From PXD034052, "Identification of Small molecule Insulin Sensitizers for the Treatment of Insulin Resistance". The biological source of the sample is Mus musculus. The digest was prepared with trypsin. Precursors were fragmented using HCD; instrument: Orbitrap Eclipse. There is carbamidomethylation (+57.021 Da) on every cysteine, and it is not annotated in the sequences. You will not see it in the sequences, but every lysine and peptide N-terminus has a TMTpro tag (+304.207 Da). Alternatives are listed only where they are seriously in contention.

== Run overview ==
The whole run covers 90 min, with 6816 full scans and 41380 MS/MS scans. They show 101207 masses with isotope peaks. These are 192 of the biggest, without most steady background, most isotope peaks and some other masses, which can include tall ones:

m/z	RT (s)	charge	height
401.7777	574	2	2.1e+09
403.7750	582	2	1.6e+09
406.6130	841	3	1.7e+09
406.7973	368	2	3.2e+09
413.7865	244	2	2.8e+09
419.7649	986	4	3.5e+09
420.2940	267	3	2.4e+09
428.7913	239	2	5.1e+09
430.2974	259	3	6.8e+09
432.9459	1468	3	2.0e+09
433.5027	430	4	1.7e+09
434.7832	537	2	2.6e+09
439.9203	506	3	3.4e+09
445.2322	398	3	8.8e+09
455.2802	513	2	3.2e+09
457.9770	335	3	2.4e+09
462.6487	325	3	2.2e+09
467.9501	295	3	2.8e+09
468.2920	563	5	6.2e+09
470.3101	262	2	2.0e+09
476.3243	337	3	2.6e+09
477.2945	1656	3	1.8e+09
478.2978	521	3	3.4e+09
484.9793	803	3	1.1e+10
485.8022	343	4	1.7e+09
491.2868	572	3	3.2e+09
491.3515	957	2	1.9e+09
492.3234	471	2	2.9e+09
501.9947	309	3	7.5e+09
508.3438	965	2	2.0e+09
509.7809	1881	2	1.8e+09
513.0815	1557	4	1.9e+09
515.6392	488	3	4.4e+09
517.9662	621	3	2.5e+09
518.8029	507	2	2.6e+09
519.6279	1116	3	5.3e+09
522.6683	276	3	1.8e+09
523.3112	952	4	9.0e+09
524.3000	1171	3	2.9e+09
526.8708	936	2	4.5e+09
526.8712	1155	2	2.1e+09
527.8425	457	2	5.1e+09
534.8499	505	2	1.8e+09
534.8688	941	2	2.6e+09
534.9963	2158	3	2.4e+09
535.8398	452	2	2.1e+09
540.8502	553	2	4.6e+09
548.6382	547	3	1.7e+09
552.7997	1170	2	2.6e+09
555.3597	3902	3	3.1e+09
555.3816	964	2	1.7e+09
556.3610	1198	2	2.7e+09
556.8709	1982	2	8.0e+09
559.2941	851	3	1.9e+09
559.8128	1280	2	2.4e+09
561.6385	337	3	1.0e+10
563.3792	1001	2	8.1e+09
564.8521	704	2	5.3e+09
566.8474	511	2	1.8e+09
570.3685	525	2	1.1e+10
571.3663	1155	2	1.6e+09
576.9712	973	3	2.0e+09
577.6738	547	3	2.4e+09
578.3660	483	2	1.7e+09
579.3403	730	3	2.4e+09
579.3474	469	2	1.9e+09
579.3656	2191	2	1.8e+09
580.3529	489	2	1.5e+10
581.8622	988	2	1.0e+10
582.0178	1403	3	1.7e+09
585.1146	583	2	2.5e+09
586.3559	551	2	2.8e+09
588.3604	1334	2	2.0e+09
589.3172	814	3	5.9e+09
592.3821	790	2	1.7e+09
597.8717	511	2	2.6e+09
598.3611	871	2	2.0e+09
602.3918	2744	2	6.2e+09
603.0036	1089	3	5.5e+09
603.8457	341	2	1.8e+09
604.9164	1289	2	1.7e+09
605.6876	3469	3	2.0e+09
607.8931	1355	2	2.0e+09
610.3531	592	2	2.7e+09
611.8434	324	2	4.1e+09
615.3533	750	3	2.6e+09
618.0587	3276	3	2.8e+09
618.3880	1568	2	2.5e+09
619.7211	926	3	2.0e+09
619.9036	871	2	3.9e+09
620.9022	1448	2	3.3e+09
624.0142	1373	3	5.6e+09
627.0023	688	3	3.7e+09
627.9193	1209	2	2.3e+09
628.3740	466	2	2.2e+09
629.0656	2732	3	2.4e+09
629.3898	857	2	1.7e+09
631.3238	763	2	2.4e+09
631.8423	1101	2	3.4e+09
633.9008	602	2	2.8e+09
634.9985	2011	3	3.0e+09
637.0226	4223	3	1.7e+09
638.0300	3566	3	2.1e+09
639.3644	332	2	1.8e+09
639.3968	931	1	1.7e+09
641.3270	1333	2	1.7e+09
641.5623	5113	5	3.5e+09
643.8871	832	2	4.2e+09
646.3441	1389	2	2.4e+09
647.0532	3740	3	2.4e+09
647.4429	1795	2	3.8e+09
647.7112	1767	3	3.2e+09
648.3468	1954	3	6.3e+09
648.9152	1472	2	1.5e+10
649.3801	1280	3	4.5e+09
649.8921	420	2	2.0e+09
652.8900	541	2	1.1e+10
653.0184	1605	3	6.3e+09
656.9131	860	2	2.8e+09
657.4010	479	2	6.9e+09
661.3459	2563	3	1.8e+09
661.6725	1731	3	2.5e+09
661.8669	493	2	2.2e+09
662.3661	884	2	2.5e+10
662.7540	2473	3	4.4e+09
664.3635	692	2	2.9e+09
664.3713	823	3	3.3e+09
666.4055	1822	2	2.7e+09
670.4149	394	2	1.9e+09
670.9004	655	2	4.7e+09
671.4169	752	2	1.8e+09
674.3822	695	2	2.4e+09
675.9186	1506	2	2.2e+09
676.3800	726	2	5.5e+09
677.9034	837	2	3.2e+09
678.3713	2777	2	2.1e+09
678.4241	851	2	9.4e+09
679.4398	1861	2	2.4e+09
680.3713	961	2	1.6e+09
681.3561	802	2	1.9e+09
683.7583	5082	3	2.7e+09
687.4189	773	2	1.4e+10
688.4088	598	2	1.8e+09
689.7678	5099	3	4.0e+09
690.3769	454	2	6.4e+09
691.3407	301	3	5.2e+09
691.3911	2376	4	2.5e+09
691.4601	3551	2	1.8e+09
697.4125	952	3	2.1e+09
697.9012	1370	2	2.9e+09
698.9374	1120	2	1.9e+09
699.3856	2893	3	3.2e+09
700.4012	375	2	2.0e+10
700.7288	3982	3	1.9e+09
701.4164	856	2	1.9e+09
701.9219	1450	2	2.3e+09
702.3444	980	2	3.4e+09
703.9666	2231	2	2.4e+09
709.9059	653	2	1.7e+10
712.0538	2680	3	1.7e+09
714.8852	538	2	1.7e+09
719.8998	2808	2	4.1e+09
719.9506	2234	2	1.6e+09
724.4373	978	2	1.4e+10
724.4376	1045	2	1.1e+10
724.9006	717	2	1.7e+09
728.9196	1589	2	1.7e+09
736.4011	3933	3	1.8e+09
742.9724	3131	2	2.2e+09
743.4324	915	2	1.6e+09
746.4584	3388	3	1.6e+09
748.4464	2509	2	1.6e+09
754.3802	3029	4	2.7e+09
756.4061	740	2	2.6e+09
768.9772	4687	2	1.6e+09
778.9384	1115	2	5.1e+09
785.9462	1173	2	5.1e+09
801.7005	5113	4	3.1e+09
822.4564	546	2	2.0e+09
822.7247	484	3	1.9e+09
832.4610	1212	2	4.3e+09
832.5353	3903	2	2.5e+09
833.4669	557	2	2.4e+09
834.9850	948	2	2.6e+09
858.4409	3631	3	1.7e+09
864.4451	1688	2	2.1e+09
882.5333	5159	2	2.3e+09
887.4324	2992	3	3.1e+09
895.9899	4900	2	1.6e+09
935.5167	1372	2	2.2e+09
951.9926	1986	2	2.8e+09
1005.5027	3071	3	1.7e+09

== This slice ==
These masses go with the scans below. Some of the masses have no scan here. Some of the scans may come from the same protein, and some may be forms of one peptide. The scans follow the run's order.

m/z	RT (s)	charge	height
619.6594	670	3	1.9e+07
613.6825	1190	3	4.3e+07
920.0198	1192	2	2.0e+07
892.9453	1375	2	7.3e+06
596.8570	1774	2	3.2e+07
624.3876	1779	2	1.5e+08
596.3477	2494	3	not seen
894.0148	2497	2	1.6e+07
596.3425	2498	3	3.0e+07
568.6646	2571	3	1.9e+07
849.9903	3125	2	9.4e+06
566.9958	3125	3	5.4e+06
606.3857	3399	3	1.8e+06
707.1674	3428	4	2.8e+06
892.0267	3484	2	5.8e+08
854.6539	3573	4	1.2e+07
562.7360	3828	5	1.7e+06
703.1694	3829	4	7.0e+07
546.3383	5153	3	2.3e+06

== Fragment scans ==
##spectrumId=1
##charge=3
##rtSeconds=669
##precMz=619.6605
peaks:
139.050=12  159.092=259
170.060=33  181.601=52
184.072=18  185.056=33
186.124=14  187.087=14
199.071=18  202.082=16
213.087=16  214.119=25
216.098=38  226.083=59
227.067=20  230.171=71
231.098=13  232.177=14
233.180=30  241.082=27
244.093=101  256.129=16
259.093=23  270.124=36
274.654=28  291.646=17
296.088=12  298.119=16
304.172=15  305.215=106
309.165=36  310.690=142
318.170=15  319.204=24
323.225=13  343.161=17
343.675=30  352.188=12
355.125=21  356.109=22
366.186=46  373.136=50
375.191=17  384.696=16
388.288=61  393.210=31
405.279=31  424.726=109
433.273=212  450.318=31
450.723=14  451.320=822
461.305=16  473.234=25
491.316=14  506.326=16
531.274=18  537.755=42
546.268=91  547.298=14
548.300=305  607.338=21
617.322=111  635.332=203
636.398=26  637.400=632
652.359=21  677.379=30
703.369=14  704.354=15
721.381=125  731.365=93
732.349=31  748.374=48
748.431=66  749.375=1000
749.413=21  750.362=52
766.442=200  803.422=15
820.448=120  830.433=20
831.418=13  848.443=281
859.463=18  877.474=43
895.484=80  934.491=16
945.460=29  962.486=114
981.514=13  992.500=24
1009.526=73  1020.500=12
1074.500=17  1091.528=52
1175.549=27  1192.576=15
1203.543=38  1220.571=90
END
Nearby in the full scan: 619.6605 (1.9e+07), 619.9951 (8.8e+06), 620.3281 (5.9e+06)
Explained peaks: 451.320: y_1 | 637.400: y_2 | 319.204: y_2²⁺ | 766.442: y_3 | 895.484: y_4 | 1009.526: y_5 | 433.273: b_1 | 548.300: b_2 | 635.332: b_3 | 749.375: b_4 | 848.443: b_5 | 962.486: b_6 | 1091.528: b_7 | 1220.571: b_8 | 310.690: y_2-NH3²⁺ | 748.431: y_3-H2O | 749.413: y_3-NH3 | 877.474: y_4-H2O | 992.500: y_5-NH3 | 531.274: b_2-NH3 | 617.322: b_3-H2O | 731.365: b_4-H2O | 732.349: b_4-NH3 | 830.433: b_5-H2O | 831.418: b_5-NH3 | 945.460: b_6-NH3 | 1074.500: b_7-NH3 | 1203.543: b_8-NH3 | 405.279: a_1 | 607.338: a_3 | 721.381: a_4 | 820.448: a_5 | 934.491: a_6 | 1192.576: a_8 | 184.072: SN-H2O internal | 186.124: NV-CO internal | 202.082: SN internal | 214.119: NV internal | 216.098: NE-CO internal | 226.083: NE-H2O internal | 231.098: EE-CO internal | 241.082: EE-H2O internal | 244.093: NE internal | 259.093: EE internal | 343.161: VNE internal | 355.125: NEE-H2O internal | 373.136: NEE internal | 159.092: immonium W | 305.215: tag ion
Interpretation: QDSNVNEEWK
Confidence: firm

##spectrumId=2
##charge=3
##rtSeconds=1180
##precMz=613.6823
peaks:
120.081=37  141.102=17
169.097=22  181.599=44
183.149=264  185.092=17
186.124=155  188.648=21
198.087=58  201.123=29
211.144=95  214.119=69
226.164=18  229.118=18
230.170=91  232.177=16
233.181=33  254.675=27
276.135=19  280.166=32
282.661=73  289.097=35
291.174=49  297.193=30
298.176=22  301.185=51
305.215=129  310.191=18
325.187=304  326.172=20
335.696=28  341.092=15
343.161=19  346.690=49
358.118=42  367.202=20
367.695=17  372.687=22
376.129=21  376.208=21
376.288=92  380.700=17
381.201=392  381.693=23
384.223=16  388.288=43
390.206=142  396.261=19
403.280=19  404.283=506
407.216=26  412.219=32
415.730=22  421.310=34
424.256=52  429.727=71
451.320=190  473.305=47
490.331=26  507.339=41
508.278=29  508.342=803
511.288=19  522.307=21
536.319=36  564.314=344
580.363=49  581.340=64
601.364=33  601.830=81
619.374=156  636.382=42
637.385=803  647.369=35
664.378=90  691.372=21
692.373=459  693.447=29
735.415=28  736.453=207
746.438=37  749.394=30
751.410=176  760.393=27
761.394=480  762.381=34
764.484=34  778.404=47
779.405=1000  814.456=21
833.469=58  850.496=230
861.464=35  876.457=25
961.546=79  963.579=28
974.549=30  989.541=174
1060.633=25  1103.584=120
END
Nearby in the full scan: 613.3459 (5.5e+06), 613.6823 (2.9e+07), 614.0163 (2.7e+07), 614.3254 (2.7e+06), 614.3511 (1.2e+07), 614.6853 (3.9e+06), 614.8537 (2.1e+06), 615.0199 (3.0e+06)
Explained peaks: 451.320: y_1 | 226.164: y_1²⁺ | 508.342: y_2 | 254.675: y_2²⁺ | 637.385: y_3 | 736.453: y_4 | 850.496: y_5 | 963.579: y_6 | 1060.633: y_7 | 404.283: b_1 | 564.314: b_2 | 692.373: b_3 | 779.405: b_4 | 876.457: b_5 | 989.541: b_6 | 1103.584: b_7 | 490.331: y_2-H2O | 619.374: y_3-H2O | 310.191: y_3-H2O²⁺ | 833.469: y_5-NH3 | 522.307: y_7-NH3²⁺ | 761.394: b_4-H2O | 762.381: b_4-NH3 | 376.288: a_1 | 536.319: a_2 | 664.378: a_3 | 751.410: a_4 | 961.546: a_6 | 183.149: PI-CO internal | 185.092: SP internal | 186.124: NV-CO internal | 201.123: VE-CO internal | 211.144: PI internal | 214.119: NV internal | 229.118: VE internal | 280.166: SPI-H2O internal | 289.097: CQ internal | 298.176: SPI internal | 325.187: PIN internal | 343.161: NVE internal | 358.118: CQS-H2O internal | 376.129: CQS internal | 412.219: SPIN internal | 424.256: PINV internal | 305.215: tag ion
Interpretation: VCQSPINVEGK
Confidence: firm

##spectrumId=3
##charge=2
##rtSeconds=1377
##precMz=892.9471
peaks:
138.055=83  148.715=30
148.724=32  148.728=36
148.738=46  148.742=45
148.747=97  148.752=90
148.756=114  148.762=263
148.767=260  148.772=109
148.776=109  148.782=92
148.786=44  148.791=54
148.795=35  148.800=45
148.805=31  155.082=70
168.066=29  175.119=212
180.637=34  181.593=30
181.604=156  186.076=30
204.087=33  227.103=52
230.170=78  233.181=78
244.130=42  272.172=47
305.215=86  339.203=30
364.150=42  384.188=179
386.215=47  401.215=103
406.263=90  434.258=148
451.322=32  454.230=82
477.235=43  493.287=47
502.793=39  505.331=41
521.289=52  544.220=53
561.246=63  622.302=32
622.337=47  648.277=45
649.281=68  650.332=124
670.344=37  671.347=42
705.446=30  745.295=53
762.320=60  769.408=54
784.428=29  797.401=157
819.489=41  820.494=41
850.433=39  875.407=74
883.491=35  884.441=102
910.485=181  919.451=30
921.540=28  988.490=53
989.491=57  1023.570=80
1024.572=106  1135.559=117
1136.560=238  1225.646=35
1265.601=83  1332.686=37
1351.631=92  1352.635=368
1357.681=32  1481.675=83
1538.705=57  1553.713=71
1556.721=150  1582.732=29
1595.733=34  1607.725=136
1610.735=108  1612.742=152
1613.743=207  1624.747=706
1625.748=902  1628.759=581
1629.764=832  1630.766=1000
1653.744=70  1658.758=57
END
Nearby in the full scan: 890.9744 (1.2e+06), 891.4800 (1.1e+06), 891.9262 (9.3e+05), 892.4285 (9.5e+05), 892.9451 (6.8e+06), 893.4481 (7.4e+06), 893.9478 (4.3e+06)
Explained peaks: 175.119: y_1 | 401.215: y_3 | 561.246: y_4 | 648.277: y_5 | 762.320: y_6 | 875.407: y_7 | 988.490: y_8 | 1135.559: y_9 | 1351.631: y_11 | 434.258: b_1 | 521.289: b_2 | 650.332: b_3 | 797.401: b_4 | 910.485: b_5 | 1023.570: b_6 | 384.188: y_3-NH3 | 544.220: y_4-NH3 | 745.295: y_6-NH3 | 406.263: a_1 | 622.337: a_3 | 769.408: a_4 | 305.215: tag ion | 989.491: y_8 13C
Interpretation: ESEFLLNSCPER
Confidence: firm

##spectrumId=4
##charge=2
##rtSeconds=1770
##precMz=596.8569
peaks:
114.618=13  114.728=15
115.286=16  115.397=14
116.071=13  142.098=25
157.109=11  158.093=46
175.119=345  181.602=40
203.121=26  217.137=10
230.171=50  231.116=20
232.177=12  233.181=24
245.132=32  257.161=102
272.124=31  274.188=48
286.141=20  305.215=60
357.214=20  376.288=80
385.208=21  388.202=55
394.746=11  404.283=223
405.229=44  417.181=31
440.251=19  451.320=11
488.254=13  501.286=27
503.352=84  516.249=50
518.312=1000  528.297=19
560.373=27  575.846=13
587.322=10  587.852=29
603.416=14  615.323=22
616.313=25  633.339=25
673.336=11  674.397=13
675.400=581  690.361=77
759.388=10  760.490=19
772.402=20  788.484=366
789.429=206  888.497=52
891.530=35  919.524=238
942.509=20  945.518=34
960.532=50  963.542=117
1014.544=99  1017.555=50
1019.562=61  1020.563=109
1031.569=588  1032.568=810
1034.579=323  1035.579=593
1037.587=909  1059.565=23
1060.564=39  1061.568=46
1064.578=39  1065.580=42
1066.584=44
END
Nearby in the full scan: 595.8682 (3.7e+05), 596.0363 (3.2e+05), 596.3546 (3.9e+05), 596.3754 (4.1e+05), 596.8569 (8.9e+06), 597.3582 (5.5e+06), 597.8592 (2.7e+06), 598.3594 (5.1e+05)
Explained peaks: 175.119: y_1 | 274.188: y_2 | 405.229: y_3 | 518.312: y_4 | 633.339: y_5 | 690.361: y_6 | 789.429: y_7 | 404.283: b_1 | 503.352: b_2 | 560.373: b_3 | 675.400: b_4 | 788.484: b_5 | 919.524: b_6 | 157.109: y_1-H2O | 158.093: y_1-NH3 | 257.161: y_2-NH3 | 388.202: y_3-NH3 | 501.286: y_4-NH3 | 615.323: y_5-H2O | 616.313: y_5-NH3 | 673.336: y_6-NH3 | 772.402: y_7-NH3 | 376.288: a_1 | 760.490: a_5 | 891.530: a_6 | 587.852: precursor-H2O²⁺ | 203.121: MV-CO internal | 217.137: LM-CO internal | 231.116: MV internal | 245.132: LM internal | 272.124: VGD internal | 286.141: GDL internal | 385.208: VGDL internal | 417.181: GDLM internal | 305.215: tag ion
Interpretation: VVGDLMVR
Confidence: firm

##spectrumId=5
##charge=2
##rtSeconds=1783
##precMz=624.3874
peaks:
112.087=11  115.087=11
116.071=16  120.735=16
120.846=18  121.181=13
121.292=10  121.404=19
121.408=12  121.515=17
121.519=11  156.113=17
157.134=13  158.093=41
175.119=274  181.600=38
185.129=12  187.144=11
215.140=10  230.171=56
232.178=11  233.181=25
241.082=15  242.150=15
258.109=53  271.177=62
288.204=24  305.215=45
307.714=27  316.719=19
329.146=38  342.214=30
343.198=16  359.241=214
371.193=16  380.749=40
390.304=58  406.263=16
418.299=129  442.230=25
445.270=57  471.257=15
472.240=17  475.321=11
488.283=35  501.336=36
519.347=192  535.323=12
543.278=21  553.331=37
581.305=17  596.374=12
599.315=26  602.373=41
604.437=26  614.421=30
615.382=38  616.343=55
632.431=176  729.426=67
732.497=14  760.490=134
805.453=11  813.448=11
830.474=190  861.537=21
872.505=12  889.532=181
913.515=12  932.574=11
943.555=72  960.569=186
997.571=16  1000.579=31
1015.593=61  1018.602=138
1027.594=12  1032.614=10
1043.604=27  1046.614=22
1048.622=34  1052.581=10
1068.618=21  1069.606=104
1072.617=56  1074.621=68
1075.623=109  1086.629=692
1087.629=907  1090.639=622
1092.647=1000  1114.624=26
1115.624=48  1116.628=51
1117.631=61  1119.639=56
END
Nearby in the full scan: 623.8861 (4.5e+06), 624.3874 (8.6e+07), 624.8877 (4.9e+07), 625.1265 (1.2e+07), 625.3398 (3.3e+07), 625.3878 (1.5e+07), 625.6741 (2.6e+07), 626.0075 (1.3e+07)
Explained peaks: 175.119: y_1 | 288.204: y_2 | 359.241: y_3 | 488.283: y_4 | 616.343: y_5 | 729.426: y_6 | 830.474: y_7 | 418.299: b_1 | 519.347: b_2 | 632.431: b_3 | 760.490: b_4 | 889.532: b_5 | 960.569: b_6 | 158.093: y_1-NH3 | 271.177: y_2-NH3 | 342.214: y_3-NH3 | 471.257: y_4-NH3 | 599.315: y_5-NH3 | 813.448: y_7-NH3 | 501.336: b_2-H2O | 614.421: b_3-H2O | 872.505: b_5-NH3 | 390.304: a_1 | 604.437: a_3 | 732.497: a_4 | 861.537: a_5 | 932.574: a_6 | 615.382: precursor-H2O²⁺ | 329.146: QEA internal | 343.198: TIQ internal | 371.193: IQE internal | 442.230: IQEA internal | 472.240: TIQE internal | 112.087: immonium R-NH3 | 305.215: tag ion
Interpretation: LTIQEALR
Confidence: firm

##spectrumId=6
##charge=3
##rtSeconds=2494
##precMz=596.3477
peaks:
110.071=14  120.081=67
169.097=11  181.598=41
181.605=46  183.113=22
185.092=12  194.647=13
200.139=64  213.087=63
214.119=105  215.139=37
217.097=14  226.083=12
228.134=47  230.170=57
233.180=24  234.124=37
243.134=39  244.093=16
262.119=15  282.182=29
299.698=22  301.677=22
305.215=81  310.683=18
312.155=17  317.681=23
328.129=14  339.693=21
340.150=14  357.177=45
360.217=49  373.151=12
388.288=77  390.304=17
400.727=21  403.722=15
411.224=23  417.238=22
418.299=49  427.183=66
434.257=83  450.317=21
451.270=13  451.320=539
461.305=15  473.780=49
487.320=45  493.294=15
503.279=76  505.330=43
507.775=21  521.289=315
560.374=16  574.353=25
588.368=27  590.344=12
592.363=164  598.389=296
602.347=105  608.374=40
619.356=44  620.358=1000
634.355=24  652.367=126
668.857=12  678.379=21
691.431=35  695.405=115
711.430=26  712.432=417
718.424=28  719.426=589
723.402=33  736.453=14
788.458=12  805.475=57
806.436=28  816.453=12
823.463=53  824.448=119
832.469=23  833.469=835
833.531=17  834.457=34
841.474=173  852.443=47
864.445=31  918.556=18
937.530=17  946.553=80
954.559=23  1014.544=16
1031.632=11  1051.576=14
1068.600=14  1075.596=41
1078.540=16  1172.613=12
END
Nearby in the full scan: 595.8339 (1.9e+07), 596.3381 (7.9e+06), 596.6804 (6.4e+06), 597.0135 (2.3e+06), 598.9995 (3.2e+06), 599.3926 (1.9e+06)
Explained peaks: 451.320: y_1 | 598.389: y_2 | 299.698: y_2²⁺ | 712.432: y_3 | 841.474: y_4 | 954.559: y_5 | 1068.600: y_6 | 434.257: b_1 | 521.289: b_2 | 620.358: b_3 | 719.426: b_4 | 833.469: b_5 | 946.553: b_6 | 1075.596: b_7 | 695.405: y_3-NH3 | 823.463: y_4-H2O | 824.448: y_4-NH3 | 937.530: y_5-NH3 | 1051.576: y_6-NH3 | 503.279: b_2-H2O | 602.347: b_3-H2O | 1172.613: b_8-NH3 | 493.294: a_2 | 592.363: a_3 | 691.431: a_4 | 805.475: a_5 | 918.556: a_6 | 590.344: precursor-H2O³⁺ | 200.139: NL-CO internal | 214.119: VN internal | 215.139: LE-CO internal | 226.083: EN-H2O internal | 228.134: NL internal | 234.124: NF-CO internal | 243.134: LE internal | 244.093: EN internal | 262.119: NF internal | 357.177: NLE internal | 120.081: immonium F | 305.215: tag ion
Interpretation: ESVVNLENFK
Confidence: firm

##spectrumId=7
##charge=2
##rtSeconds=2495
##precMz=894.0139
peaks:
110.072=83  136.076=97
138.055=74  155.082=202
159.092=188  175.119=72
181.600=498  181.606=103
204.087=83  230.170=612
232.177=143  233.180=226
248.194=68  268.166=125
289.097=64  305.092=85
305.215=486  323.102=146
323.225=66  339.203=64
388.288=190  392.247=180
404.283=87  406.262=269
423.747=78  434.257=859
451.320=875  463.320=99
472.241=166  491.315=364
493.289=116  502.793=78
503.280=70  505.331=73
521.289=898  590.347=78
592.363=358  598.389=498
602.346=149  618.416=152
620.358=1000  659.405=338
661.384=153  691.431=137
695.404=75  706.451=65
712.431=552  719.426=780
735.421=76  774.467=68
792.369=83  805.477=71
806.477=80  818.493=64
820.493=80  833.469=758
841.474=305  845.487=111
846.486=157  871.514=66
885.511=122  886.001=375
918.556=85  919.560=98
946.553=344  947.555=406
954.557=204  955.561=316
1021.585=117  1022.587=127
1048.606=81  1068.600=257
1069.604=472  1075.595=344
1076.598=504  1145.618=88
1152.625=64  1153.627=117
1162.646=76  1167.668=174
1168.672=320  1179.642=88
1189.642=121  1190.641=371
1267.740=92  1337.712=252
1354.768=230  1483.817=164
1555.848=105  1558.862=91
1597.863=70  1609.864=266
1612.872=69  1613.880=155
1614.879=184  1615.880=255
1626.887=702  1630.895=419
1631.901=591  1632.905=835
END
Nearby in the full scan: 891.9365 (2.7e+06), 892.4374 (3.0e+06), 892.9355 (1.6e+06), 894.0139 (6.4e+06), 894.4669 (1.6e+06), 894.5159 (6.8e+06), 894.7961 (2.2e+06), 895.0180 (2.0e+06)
Same neutral mass as scan 6, at another charge and at about the same time. The peaks in common include scan 6's b_6, b_7, y_1, y_2, y_3, y_4, y_5 and y_6.
Explained peaks: 451.320: y_1 | 598.389: y_2 | 712.431: y_3 | 841.474: y_4 | 954.557: y_5 | 1068.600: y_6 | 1167.668: y_7 | 434.257: b_1 | 521.289: b_2 | 620.358: b_3 | 719.426: b_4 | 833.469: b_5 | 946.553: b_6 | 1075.595: b_7 | 1189.642: b_8 | 695.404: y_3-NH3 | 503.280: b_2-H2O | 602.346: b_3-H2O | 406.262: a_1 | 493.289: a_2 | 592.363: a_3 | 691.431: a_4 | 805.477: a_5 | 918.556: a_6 | 305.215: tag ion | 919.560: a_6 13C | 947.555: b_6 13C
Interpretation: ESVVNLENFK
Confidence: firm

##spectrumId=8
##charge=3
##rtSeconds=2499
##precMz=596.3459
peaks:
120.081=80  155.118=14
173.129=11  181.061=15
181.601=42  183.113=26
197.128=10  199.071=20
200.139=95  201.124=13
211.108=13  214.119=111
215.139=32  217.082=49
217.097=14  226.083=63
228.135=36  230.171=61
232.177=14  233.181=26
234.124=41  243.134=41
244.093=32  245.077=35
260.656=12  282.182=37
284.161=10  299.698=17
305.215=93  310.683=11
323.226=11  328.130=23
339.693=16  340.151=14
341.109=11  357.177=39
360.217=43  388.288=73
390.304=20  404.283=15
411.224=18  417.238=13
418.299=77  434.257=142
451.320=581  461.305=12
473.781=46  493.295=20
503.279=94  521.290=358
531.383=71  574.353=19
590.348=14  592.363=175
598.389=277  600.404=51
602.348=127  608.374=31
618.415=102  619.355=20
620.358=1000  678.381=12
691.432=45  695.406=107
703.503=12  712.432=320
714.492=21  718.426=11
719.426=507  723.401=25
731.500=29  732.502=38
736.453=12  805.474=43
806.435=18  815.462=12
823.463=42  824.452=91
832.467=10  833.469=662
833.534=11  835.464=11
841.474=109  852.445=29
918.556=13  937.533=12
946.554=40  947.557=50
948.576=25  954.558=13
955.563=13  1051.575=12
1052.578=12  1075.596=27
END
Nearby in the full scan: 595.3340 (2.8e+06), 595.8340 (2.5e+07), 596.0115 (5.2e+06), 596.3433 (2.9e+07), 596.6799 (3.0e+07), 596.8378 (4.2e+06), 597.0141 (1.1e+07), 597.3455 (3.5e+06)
The same neutral mass as scan 7, in a different charge state and at about the same time. The peaks in common include that scan's b_5, b_6, b_7, y_1, y_2, y_3, y_4 and y_5.
Explained peaks: 451.320: y_1 | 598.389: y_2 | 299.698: y_2²⁺ | 712.432: y_3 | 841.474: y_4 | 954.558: y_5 | 434.257: b_1 | 521.290: b_2 | 620.358: b_3 | 719.426: b_4 | 833.469: b_5 | 946.554: b_6 | 1075.596: b_7 | 695.406: y_3-NH3 | 823.463: y_4-H2O | 824.452: y_4-NH3 | 937.533: y_5-NH3 | 1051.575: y_6-NH3 | 503.279: b_2-H2O | 602.348: b_3-H2O | 815.462: b_5-H2O | 493.295: a_2 | 592.363: a_3 | 691.432: a_4 | 805.474: a_5 | 918.556: a_6 | 200.139: NL-CO internal | 214.119: VN internal | 215.139: LE-CO internal | 226.083: EN-H2O internal | 228.135: NL internal | 243.134: LE internal | 244.093: EN internal | 357.177: NLE internal | 120.081: immonium F | 305.215: tag ion | 955.563: y_5 13C | 1052.578: y_6-NH3 13C
Interpretation: ESVVNLENFK
Confidence: firm

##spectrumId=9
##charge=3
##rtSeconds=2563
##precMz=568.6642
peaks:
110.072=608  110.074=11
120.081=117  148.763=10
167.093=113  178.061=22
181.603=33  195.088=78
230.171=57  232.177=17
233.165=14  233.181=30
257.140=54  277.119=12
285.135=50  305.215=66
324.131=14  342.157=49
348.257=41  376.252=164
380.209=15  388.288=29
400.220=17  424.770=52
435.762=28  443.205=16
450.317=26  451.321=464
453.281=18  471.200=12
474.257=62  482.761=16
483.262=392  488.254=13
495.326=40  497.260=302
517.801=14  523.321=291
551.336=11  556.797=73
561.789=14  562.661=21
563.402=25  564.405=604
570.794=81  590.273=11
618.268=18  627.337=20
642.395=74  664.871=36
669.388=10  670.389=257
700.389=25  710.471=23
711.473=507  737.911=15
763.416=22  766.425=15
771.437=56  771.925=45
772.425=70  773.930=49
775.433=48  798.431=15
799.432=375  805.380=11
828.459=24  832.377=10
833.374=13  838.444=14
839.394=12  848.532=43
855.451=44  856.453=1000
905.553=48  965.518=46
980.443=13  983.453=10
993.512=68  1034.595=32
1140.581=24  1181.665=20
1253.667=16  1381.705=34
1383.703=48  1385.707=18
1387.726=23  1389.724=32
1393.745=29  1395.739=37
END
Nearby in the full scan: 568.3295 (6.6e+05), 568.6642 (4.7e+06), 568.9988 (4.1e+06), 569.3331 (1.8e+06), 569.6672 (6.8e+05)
Explained peaks: 451.321: y_1 | 564.405: y_2 | 711.473: y_3 | 848.532: y_4 | 424.770: y_4²⁺ | 905.553: y_5 | 453.281: y_5²⁺ | 1034.595: y_6 | 517.801: y_6²⁺ | 1181.665: y_7 | 664.871: y_8²⁺ | 376.252: b_1 | 523.321: b_2 | 670.389: b_3 | 799.432: b_4 | 856.453: b_5 | 993.512: b_6 | 497.260: b_6²⁺ | 1140.581: b_7 | 570.794: b_7²⁺ | 1253.667: b_8 | 627.337: b_8²⁺ | 838.444: b_5-H2O | 488.254: b_6-H2O²⁺ | 561.789: b_7-H2O²⁺ | 348.257: a_1 | 495.326: a_2 | 642.395: a_3 | 771.437: a_4 | 828.459: a_5 | 965.518: a_6 | 562.661: precursor-H2O³⁺ | 167.093: GH-CO internal | 195.088: GH internal | 257.140: HF-CO internal | 277.119: FE internal | 285.135: HF internal | 324.131: EGH internal | 342.157: GHF internal | 471.200: FEGH internal | 110.072: immonium H | 120.081: immonium F | 305.215: tag ion
Interpretation: AFFEGHFLK
Confidence: firm

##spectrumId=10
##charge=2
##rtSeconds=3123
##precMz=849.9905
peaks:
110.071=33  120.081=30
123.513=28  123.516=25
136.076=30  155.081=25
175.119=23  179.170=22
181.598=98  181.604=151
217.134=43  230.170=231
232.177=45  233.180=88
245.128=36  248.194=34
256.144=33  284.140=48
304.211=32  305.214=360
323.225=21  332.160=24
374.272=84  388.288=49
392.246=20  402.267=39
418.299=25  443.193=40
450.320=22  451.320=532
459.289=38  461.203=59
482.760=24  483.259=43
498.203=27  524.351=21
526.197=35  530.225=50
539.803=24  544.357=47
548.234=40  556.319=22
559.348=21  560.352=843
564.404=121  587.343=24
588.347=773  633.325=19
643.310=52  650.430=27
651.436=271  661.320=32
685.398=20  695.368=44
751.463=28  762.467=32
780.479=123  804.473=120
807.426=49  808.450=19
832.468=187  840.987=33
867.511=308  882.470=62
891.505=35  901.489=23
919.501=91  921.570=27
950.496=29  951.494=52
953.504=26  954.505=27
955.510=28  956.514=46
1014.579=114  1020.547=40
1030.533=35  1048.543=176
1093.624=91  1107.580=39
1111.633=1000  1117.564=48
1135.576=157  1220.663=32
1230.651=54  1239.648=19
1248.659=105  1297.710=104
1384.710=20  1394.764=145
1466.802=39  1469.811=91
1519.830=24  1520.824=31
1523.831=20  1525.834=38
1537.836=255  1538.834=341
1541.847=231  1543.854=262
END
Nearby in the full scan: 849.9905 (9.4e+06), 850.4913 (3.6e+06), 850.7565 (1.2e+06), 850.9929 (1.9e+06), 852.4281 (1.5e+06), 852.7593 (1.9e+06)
Explained peaks: 451.320: y_1 | 564.404: y_2 | 651.436: y_3 | 780.479: y_4 | 867.511: y_5 | 1014.579: y_6 | 1111.633: y_7 | 556.319: y_7²⁺ | 1297.710: y_8 | 402.267: b_1 | 588.347: b_2 | 685.398: b_3 | 832.468: b_4 | 919.501: b_5 | 1048.543: b_6 | 1135.576: b_7 | 1248.659: b_8 | 762.467: y_4-H2O | 1093.624: y_7-H2O | 901.489: b_5-H2O | 1030.533: b_6-H2O | 1117.564: b_7-H2O | 1230.651: b_8-H2O | 374.272: a_1 | 560.352: a_2 | 804.473: a_4 | 891.505: a_5 | 1020.547: a_6 | 1107.580: a_7 | 1220.663: a_8 | 840.987: precursor-H2O²⁺ | 217.134: PF-CO internal | 245.128: PF internal | 256.144: WP-CO internal | 284.140: WP internal | 332.160: PFS internal | 461.203: PFSE internal | 548.234: PFSES internal | 661.320: PFSESI internal | 120.081: immonium F | 305.214: tag ion
Interpretation: PWPFSESIK
Confidence: firm

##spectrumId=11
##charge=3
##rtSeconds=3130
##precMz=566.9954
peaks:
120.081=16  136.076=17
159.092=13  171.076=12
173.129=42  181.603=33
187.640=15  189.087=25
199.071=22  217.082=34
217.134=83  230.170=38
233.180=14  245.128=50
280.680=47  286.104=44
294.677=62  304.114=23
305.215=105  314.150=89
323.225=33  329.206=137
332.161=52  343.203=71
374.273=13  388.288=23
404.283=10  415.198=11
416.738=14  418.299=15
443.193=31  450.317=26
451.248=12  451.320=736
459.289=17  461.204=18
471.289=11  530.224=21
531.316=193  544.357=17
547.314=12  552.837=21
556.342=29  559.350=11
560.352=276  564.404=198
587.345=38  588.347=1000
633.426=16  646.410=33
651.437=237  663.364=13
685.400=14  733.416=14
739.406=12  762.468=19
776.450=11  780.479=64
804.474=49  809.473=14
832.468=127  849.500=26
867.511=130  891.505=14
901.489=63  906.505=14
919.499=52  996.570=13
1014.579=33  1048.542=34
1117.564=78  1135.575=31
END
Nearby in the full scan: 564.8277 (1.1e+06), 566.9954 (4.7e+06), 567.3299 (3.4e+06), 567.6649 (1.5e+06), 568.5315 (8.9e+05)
The same neutral mass as scan 10, at another charge and at about the same time. Shared peaks include that scan's b_6, b_7, y_1, y_2, y_3, y_4, y_5 and y_6.
Explained peaks: 451.320: y_1 | 564.404: y_2 | 651.437: y_3 | 780.479: y_4 | 867.511: y_5 | 1014.579: y_6 | 588.347: b_2 | 685.400: b_3 | 832.468: b_4 | 919.499: b_5 | 1048.542: b_6 | 1135.575: b_7 | 633.426: y_3-H2O | 762.468: y_4-H2O | 849.500: y_5-H2O | 996.570: y_6-H2O | 547.314: y_7-H2O²⁺ | 901.489: b_5-H2O | 1117.564: b_7-H2O | 374.273: a_1 | 560.352: a_2 | 804.474: a_4 | 891.505: a_5 | 189.087: SE-CO internal | 199.071: SE-H2O internal | 217.082: SE internal | 217.134: PF-CO internal | 245.128: PF internal | 286.104: SES-H2O internal | 304.114: SES internal | 314.150: PFS-H2O internal | 332.161: PFS internal | 461.204: PFSE internal | 120.081: immonium F | 159.092: immonium W | 305.215: tag ion
Interpretation: PWPFSESIK
Confidence: firm

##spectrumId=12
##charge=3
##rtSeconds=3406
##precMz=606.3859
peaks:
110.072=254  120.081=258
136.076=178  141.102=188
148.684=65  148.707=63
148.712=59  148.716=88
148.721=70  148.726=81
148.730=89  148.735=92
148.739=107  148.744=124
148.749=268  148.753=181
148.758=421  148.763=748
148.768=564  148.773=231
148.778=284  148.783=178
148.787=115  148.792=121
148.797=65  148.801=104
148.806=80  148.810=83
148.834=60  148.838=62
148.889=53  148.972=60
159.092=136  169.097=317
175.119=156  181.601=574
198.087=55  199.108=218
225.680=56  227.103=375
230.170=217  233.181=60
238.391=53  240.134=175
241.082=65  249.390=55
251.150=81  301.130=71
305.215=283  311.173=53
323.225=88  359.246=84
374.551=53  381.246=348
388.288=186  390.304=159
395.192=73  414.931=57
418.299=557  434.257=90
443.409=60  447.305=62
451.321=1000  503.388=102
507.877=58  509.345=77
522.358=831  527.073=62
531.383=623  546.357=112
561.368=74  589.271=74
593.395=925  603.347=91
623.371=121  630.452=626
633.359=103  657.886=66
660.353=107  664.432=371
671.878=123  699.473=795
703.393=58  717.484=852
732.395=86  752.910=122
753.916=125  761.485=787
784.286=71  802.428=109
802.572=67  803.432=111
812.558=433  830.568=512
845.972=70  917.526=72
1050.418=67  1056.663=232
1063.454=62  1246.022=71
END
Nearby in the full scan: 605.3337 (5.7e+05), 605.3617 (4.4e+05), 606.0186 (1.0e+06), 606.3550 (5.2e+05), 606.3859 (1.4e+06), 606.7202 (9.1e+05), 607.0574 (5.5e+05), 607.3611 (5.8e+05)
Explained peaks: 451.321: y_1 | 522.358: y_2 | 593.395: y_3 | 664.432: y_4 | 761.485: y_5 | 381.246: y_5²⁺ | 418.299: b_1 | 531.383: b_2 | 630.452: b_3 | 717.484: b_4 | 830.568: b_5 | 1056.663: b_7 | 699.473: b_4-H2O | 812.558: b_5-H2O | 390.304: a_1 | 503.388: a_2 | 802.572: a_5 | 141.102: PA-CO internal | 169.097: PA internal | 199.108: PE-CO internal | 227.103: PE internal | 240.134: PAA internal | 311.173: PAAA internal | 395.192: PEPA internal | 305.215: tag ion
Interpretation: LLVSLPEPAAAK
Confidence: firm

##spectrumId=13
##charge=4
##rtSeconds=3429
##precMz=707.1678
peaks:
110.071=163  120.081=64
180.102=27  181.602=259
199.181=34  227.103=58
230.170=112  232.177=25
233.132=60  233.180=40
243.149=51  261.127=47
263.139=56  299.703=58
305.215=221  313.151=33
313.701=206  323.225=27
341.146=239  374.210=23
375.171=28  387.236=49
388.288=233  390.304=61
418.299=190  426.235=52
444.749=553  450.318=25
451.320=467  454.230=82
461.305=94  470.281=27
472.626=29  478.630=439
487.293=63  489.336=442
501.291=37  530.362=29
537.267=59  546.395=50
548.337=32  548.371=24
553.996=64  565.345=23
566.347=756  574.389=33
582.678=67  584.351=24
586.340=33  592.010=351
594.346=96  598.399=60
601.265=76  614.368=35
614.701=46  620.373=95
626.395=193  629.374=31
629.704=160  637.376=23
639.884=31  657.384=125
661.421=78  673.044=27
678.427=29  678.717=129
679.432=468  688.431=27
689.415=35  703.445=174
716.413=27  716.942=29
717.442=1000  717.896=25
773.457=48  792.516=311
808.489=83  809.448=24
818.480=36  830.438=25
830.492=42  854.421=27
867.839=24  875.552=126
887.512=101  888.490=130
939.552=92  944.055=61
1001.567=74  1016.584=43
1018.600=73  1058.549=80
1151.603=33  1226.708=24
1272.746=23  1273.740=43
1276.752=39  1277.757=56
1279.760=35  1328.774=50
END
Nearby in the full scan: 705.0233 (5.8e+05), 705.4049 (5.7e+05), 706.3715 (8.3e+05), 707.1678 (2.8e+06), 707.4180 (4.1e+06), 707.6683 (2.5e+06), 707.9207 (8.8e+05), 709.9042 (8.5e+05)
Explained peaks: 451.320: y_1 | 566.347: y_2 | 679.432: y_3 | 792.516: y_4 | 939.552: y_5 | 470.281: y_5²⁺ | 418.299: b_1 | 489.336: b_2 | 626.395: b_3 | 313.701: b_3²⁺ | 773.457: b_4 | 387.236: b_4²⁺ | 888.490: b_5 | 444.749: b_5²⁺ | 1001.567: b_6 | 501.291: b_6²⁺ | 717.442: b_7²⁺ | 478.630: b_7³⁺ | 830.492: b_9²⁺ | 553.996: b_9³⁺ | 887.512: b_10²⁺ | 592.010: b_10³⁺ | 944.055: b_11²⁺ | 629.704: b_11³⁺ | 678.717: b_12³⁺ | 716.413: b_13³⁺ | 548.337: y_2-H2O | 661.421: y_3-H2O | 875.552: y_5-CH4SO | 1328.774: y_9-CH4SO | 390.304: a_1 | 598.399: a_3 | 227.103: PE internal | 233.132: IM[Oxidation]-CO internal | 261.127: IM[Oxidation] internal | 341.146: PEN internal | 374.210: IM[Oxidation]L internal | 375.171: NIM[Oxidation] internal | 454.230: PENI internal | 487.293: IM[Oxidation]LL internal | 530.362: KP internal | 546.395: LK internal | 601.265: PENIM[Oxidation] internal | 808.489: FDLK internal | 110.071: immonium H | 120.081: immonium F | 305.215: tag ion
Interpretation: IAHFDLKPENIM[Oxidation]LLDK
Confidence: firm

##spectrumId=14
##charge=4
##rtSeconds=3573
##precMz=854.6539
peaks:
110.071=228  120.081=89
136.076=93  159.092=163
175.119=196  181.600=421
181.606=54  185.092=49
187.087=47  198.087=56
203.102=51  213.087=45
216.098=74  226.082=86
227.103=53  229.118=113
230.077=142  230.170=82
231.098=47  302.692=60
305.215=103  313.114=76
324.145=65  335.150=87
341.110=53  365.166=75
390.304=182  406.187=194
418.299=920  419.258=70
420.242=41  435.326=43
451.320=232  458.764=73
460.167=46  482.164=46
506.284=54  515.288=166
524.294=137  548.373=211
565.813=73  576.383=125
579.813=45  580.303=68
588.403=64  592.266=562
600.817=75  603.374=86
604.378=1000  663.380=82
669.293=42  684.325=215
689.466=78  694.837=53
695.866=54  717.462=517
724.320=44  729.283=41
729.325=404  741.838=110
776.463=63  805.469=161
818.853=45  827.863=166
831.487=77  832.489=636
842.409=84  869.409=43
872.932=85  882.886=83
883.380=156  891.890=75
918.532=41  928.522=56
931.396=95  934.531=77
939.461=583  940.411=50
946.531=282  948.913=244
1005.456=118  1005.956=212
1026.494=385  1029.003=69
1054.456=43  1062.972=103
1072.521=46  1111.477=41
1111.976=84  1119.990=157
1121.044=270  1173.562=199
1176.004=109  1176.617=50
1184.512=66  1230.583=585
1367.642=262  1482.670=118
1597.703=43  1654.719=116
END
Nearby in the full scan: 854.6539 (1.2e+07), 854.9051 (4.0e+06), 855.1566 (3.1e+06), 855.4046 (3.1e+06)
Explained peaks: 175.119: y_1 | 335.150: y_2 | 406.187: y_3 | 592.266: y_4 | 729.325: y_5 | 365.166: y_5²⁺ | 842.409: y_6 | 939.461: y_7 | 1026.494: y_8 | 1173.562: y_9 | 1230.583: y_10 | 1367.642: y_11 | 684.325: y_11²⁺ | 1482.670: y_12 | 741.838: y_12²⁺ | 1597.703: y_13 | 1654.719: y_14 | 827.863: y_14²⁺ | 891.890: y_15²⁺ | 948.913: y_16²⁺ | 1005.456: y_17²⁺ | 1062.972: y_18²⁺ | 1119.990: y_19²⁺ | 1184.512: y_20²⁺ | 418.299: b_1 | 604.378: b_2 | 717.462: b_3 | 832.489: b_4 | 946.531: b_5 | 1176.617: b_7 | 818.853: y_14-H2O²⁺ | 882.886: y_15-H2O²⁺ | 883.380: y_15-NH3²⁺ | 1054.456: y_18-NH3²⁺ | 1111.477: y_19-NH3²⁺ | 1176.004: y_20-NH3²⁺ | 928.522: b_5-H2O | 390.304: a_1 | 576.383: a_2 | 689.466: a_3 | 918.532: a_5 | 185.092: SP internal | 198.087: NT-H2O internal | 203.102: TE-CO internal | 213.087: TE-H2O internal | 216.098: NT internal | 229.118: LD internal | 230.077: DN internal | 231.098: TE internal | 324.145: HW internal | 460.167: DNTE internal | 110.071: immonium H | 120.081: immonium F | 159.092: immonium W | 305.215: tag ion | 1005.956: y_17²⁺ 13C | 1111.976: y_19-NH3²⁺ 13C
Interpretation: LWLDNTENDLNQGDDHGFSPLHWACR selected as M+1
Confidence: firm

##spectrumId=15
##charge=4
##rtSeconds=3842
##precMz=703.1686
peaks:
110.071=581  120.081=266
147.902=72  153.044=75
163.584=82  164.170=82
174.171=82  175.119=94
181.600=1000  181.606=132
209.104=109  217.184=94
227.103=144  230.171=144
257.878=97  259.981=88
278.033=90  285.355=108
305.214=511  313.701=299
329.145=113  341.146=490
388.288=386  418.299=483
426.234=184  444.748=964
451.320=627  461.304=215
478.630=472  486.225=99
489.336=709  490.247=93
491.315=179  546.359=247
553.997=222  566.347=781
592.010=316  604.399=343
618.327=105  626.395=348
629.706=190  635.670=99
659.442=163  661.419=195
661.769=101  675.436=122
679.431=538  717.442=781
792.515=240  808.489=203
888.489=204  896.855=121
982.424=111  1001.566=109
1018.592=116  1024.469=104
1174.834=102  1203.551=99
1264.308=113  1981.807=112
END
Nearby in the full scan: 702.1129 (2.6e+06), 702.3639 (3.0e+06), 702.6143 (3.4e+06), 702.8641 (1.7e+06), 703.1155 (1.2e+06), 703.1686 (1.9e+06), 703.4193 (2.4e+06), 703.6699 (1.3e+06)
Against scan 13, the neutral mass is about 16.00 Da lighter. The peaks in common include that scan's b_7³⁺, b_9³⁺, b_10³⁺, b_11³⁺, y_1, y_2, y_3 and y_4.
Explained peaks: 451.320: y_1 | 566.347: y_2 | 679.431: y_3 | 792.515: y_4 | 418.299: b_1 | 489.336: b_2 | 626.395: b_3 | 313.701: b_3²⁺ | 888.489: b_5 | 444.748: b_5²⁺ | 1001.566: b_6 | 717.442: b_7²⁺ | 478.630: b_7³⁺ | 553.997: b_9³⁺ | 592.010: b_10³⁺ | 629.706: b_11³⁺ | 661.419: y_3-H2O | 209.104: AH internal | 227.103: PE internal | 341.146: PEN internal | 808.489: FDLK internal | 110.071: immonium H | 120.081: immonium F | 305.214: tag ion
Interpretation: IAHFDLKPENIMLLDK
Confidence: firm

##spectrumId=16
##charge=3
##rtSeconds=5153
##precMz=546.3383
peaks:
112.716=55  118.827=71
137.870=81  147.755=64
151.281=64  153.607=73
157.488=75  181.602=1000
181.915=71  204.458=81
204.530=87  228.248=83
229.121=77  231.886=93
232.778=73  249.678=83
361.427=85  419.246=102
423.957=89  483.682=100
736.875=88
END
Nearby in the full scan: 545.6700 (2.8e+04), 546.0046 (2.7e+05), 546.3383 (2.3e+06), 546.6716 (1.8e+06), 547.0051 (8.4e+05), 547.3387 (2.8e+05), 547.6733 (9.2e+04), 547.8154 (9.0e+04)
Explained peaks: none made
Interpretation: none found

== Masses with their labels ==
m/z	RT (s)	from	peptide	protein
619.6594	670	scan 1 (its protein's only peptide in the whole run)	QDSNVNEEWK	Pik3r4 (rests on one peptide)
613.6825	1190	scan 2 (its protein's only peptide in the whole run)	VCQSPINVEGK	Pip4p1 (rests on one peptide)
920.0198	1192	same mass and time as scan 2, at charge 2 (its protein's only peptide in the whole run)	VCQSPINVEGK	Pip4p1 (rests on one peptide)
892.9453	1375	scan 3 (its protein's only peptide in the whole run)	ESEFLLNSCPER	Fcgrt (rests on one peptide)
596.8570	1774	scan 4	VVGDLMVR	Fhip2a
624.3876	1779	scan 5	LTIQEALR	Dapk2
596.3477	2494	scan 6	ESVVNLENFK	Dapk2
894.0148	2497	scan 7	ESVVNLENFK	Dapk2
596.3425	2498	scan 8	ESVVNLENFK	Dapk2
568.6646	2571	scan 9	AFFEGHFLK	Fhip2a
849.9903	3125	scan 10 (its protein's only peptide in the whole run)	PWPFSESIK	Atg2b (rests on one peptide)
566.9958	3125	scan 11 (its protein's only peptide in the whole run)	PWPFSESIK	Atg2b (rests on one peptide)
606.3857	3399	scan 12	LLVSLPEPAAAK	Fhip2a
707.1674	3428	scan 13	IAHFDLKPENIM[Oxidation]LLDK	Dapk2 (or a close relative)
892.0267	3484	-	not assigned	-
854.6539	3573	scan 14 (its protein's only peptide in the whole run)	LWLDNTENDLNQGDDHGFSPLHWACR selected as M+1	Ilk (rests on one peptide)
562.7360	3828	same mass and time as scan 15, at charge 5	IAHFDLKPENIMLLDK	Dapk2 (or a close relative)
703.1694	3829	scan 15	IAHFDLKPENIMLLDK	Dapk2 (or a close relative)
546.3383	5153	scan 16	not assigned	-

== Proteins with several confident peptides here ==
- Scans 4, 9 and 12: 3 peptides of FHF complex subunit HOOK interacting protein 2A (Fhip2a, Q8CDM8). These scans cover residues 286-297, 628-636 and 696-703 of its 764 residues.
- Scans 5, 6, 7, 8, 13 and 15: 3 peptides of Death-associated protein kinase 2 (Dapk2, Q8VDF3). These scans cover residues 145-160, 274-281 and 298-307 of its 370 residues. 1 of the peptides could also come from a close relative.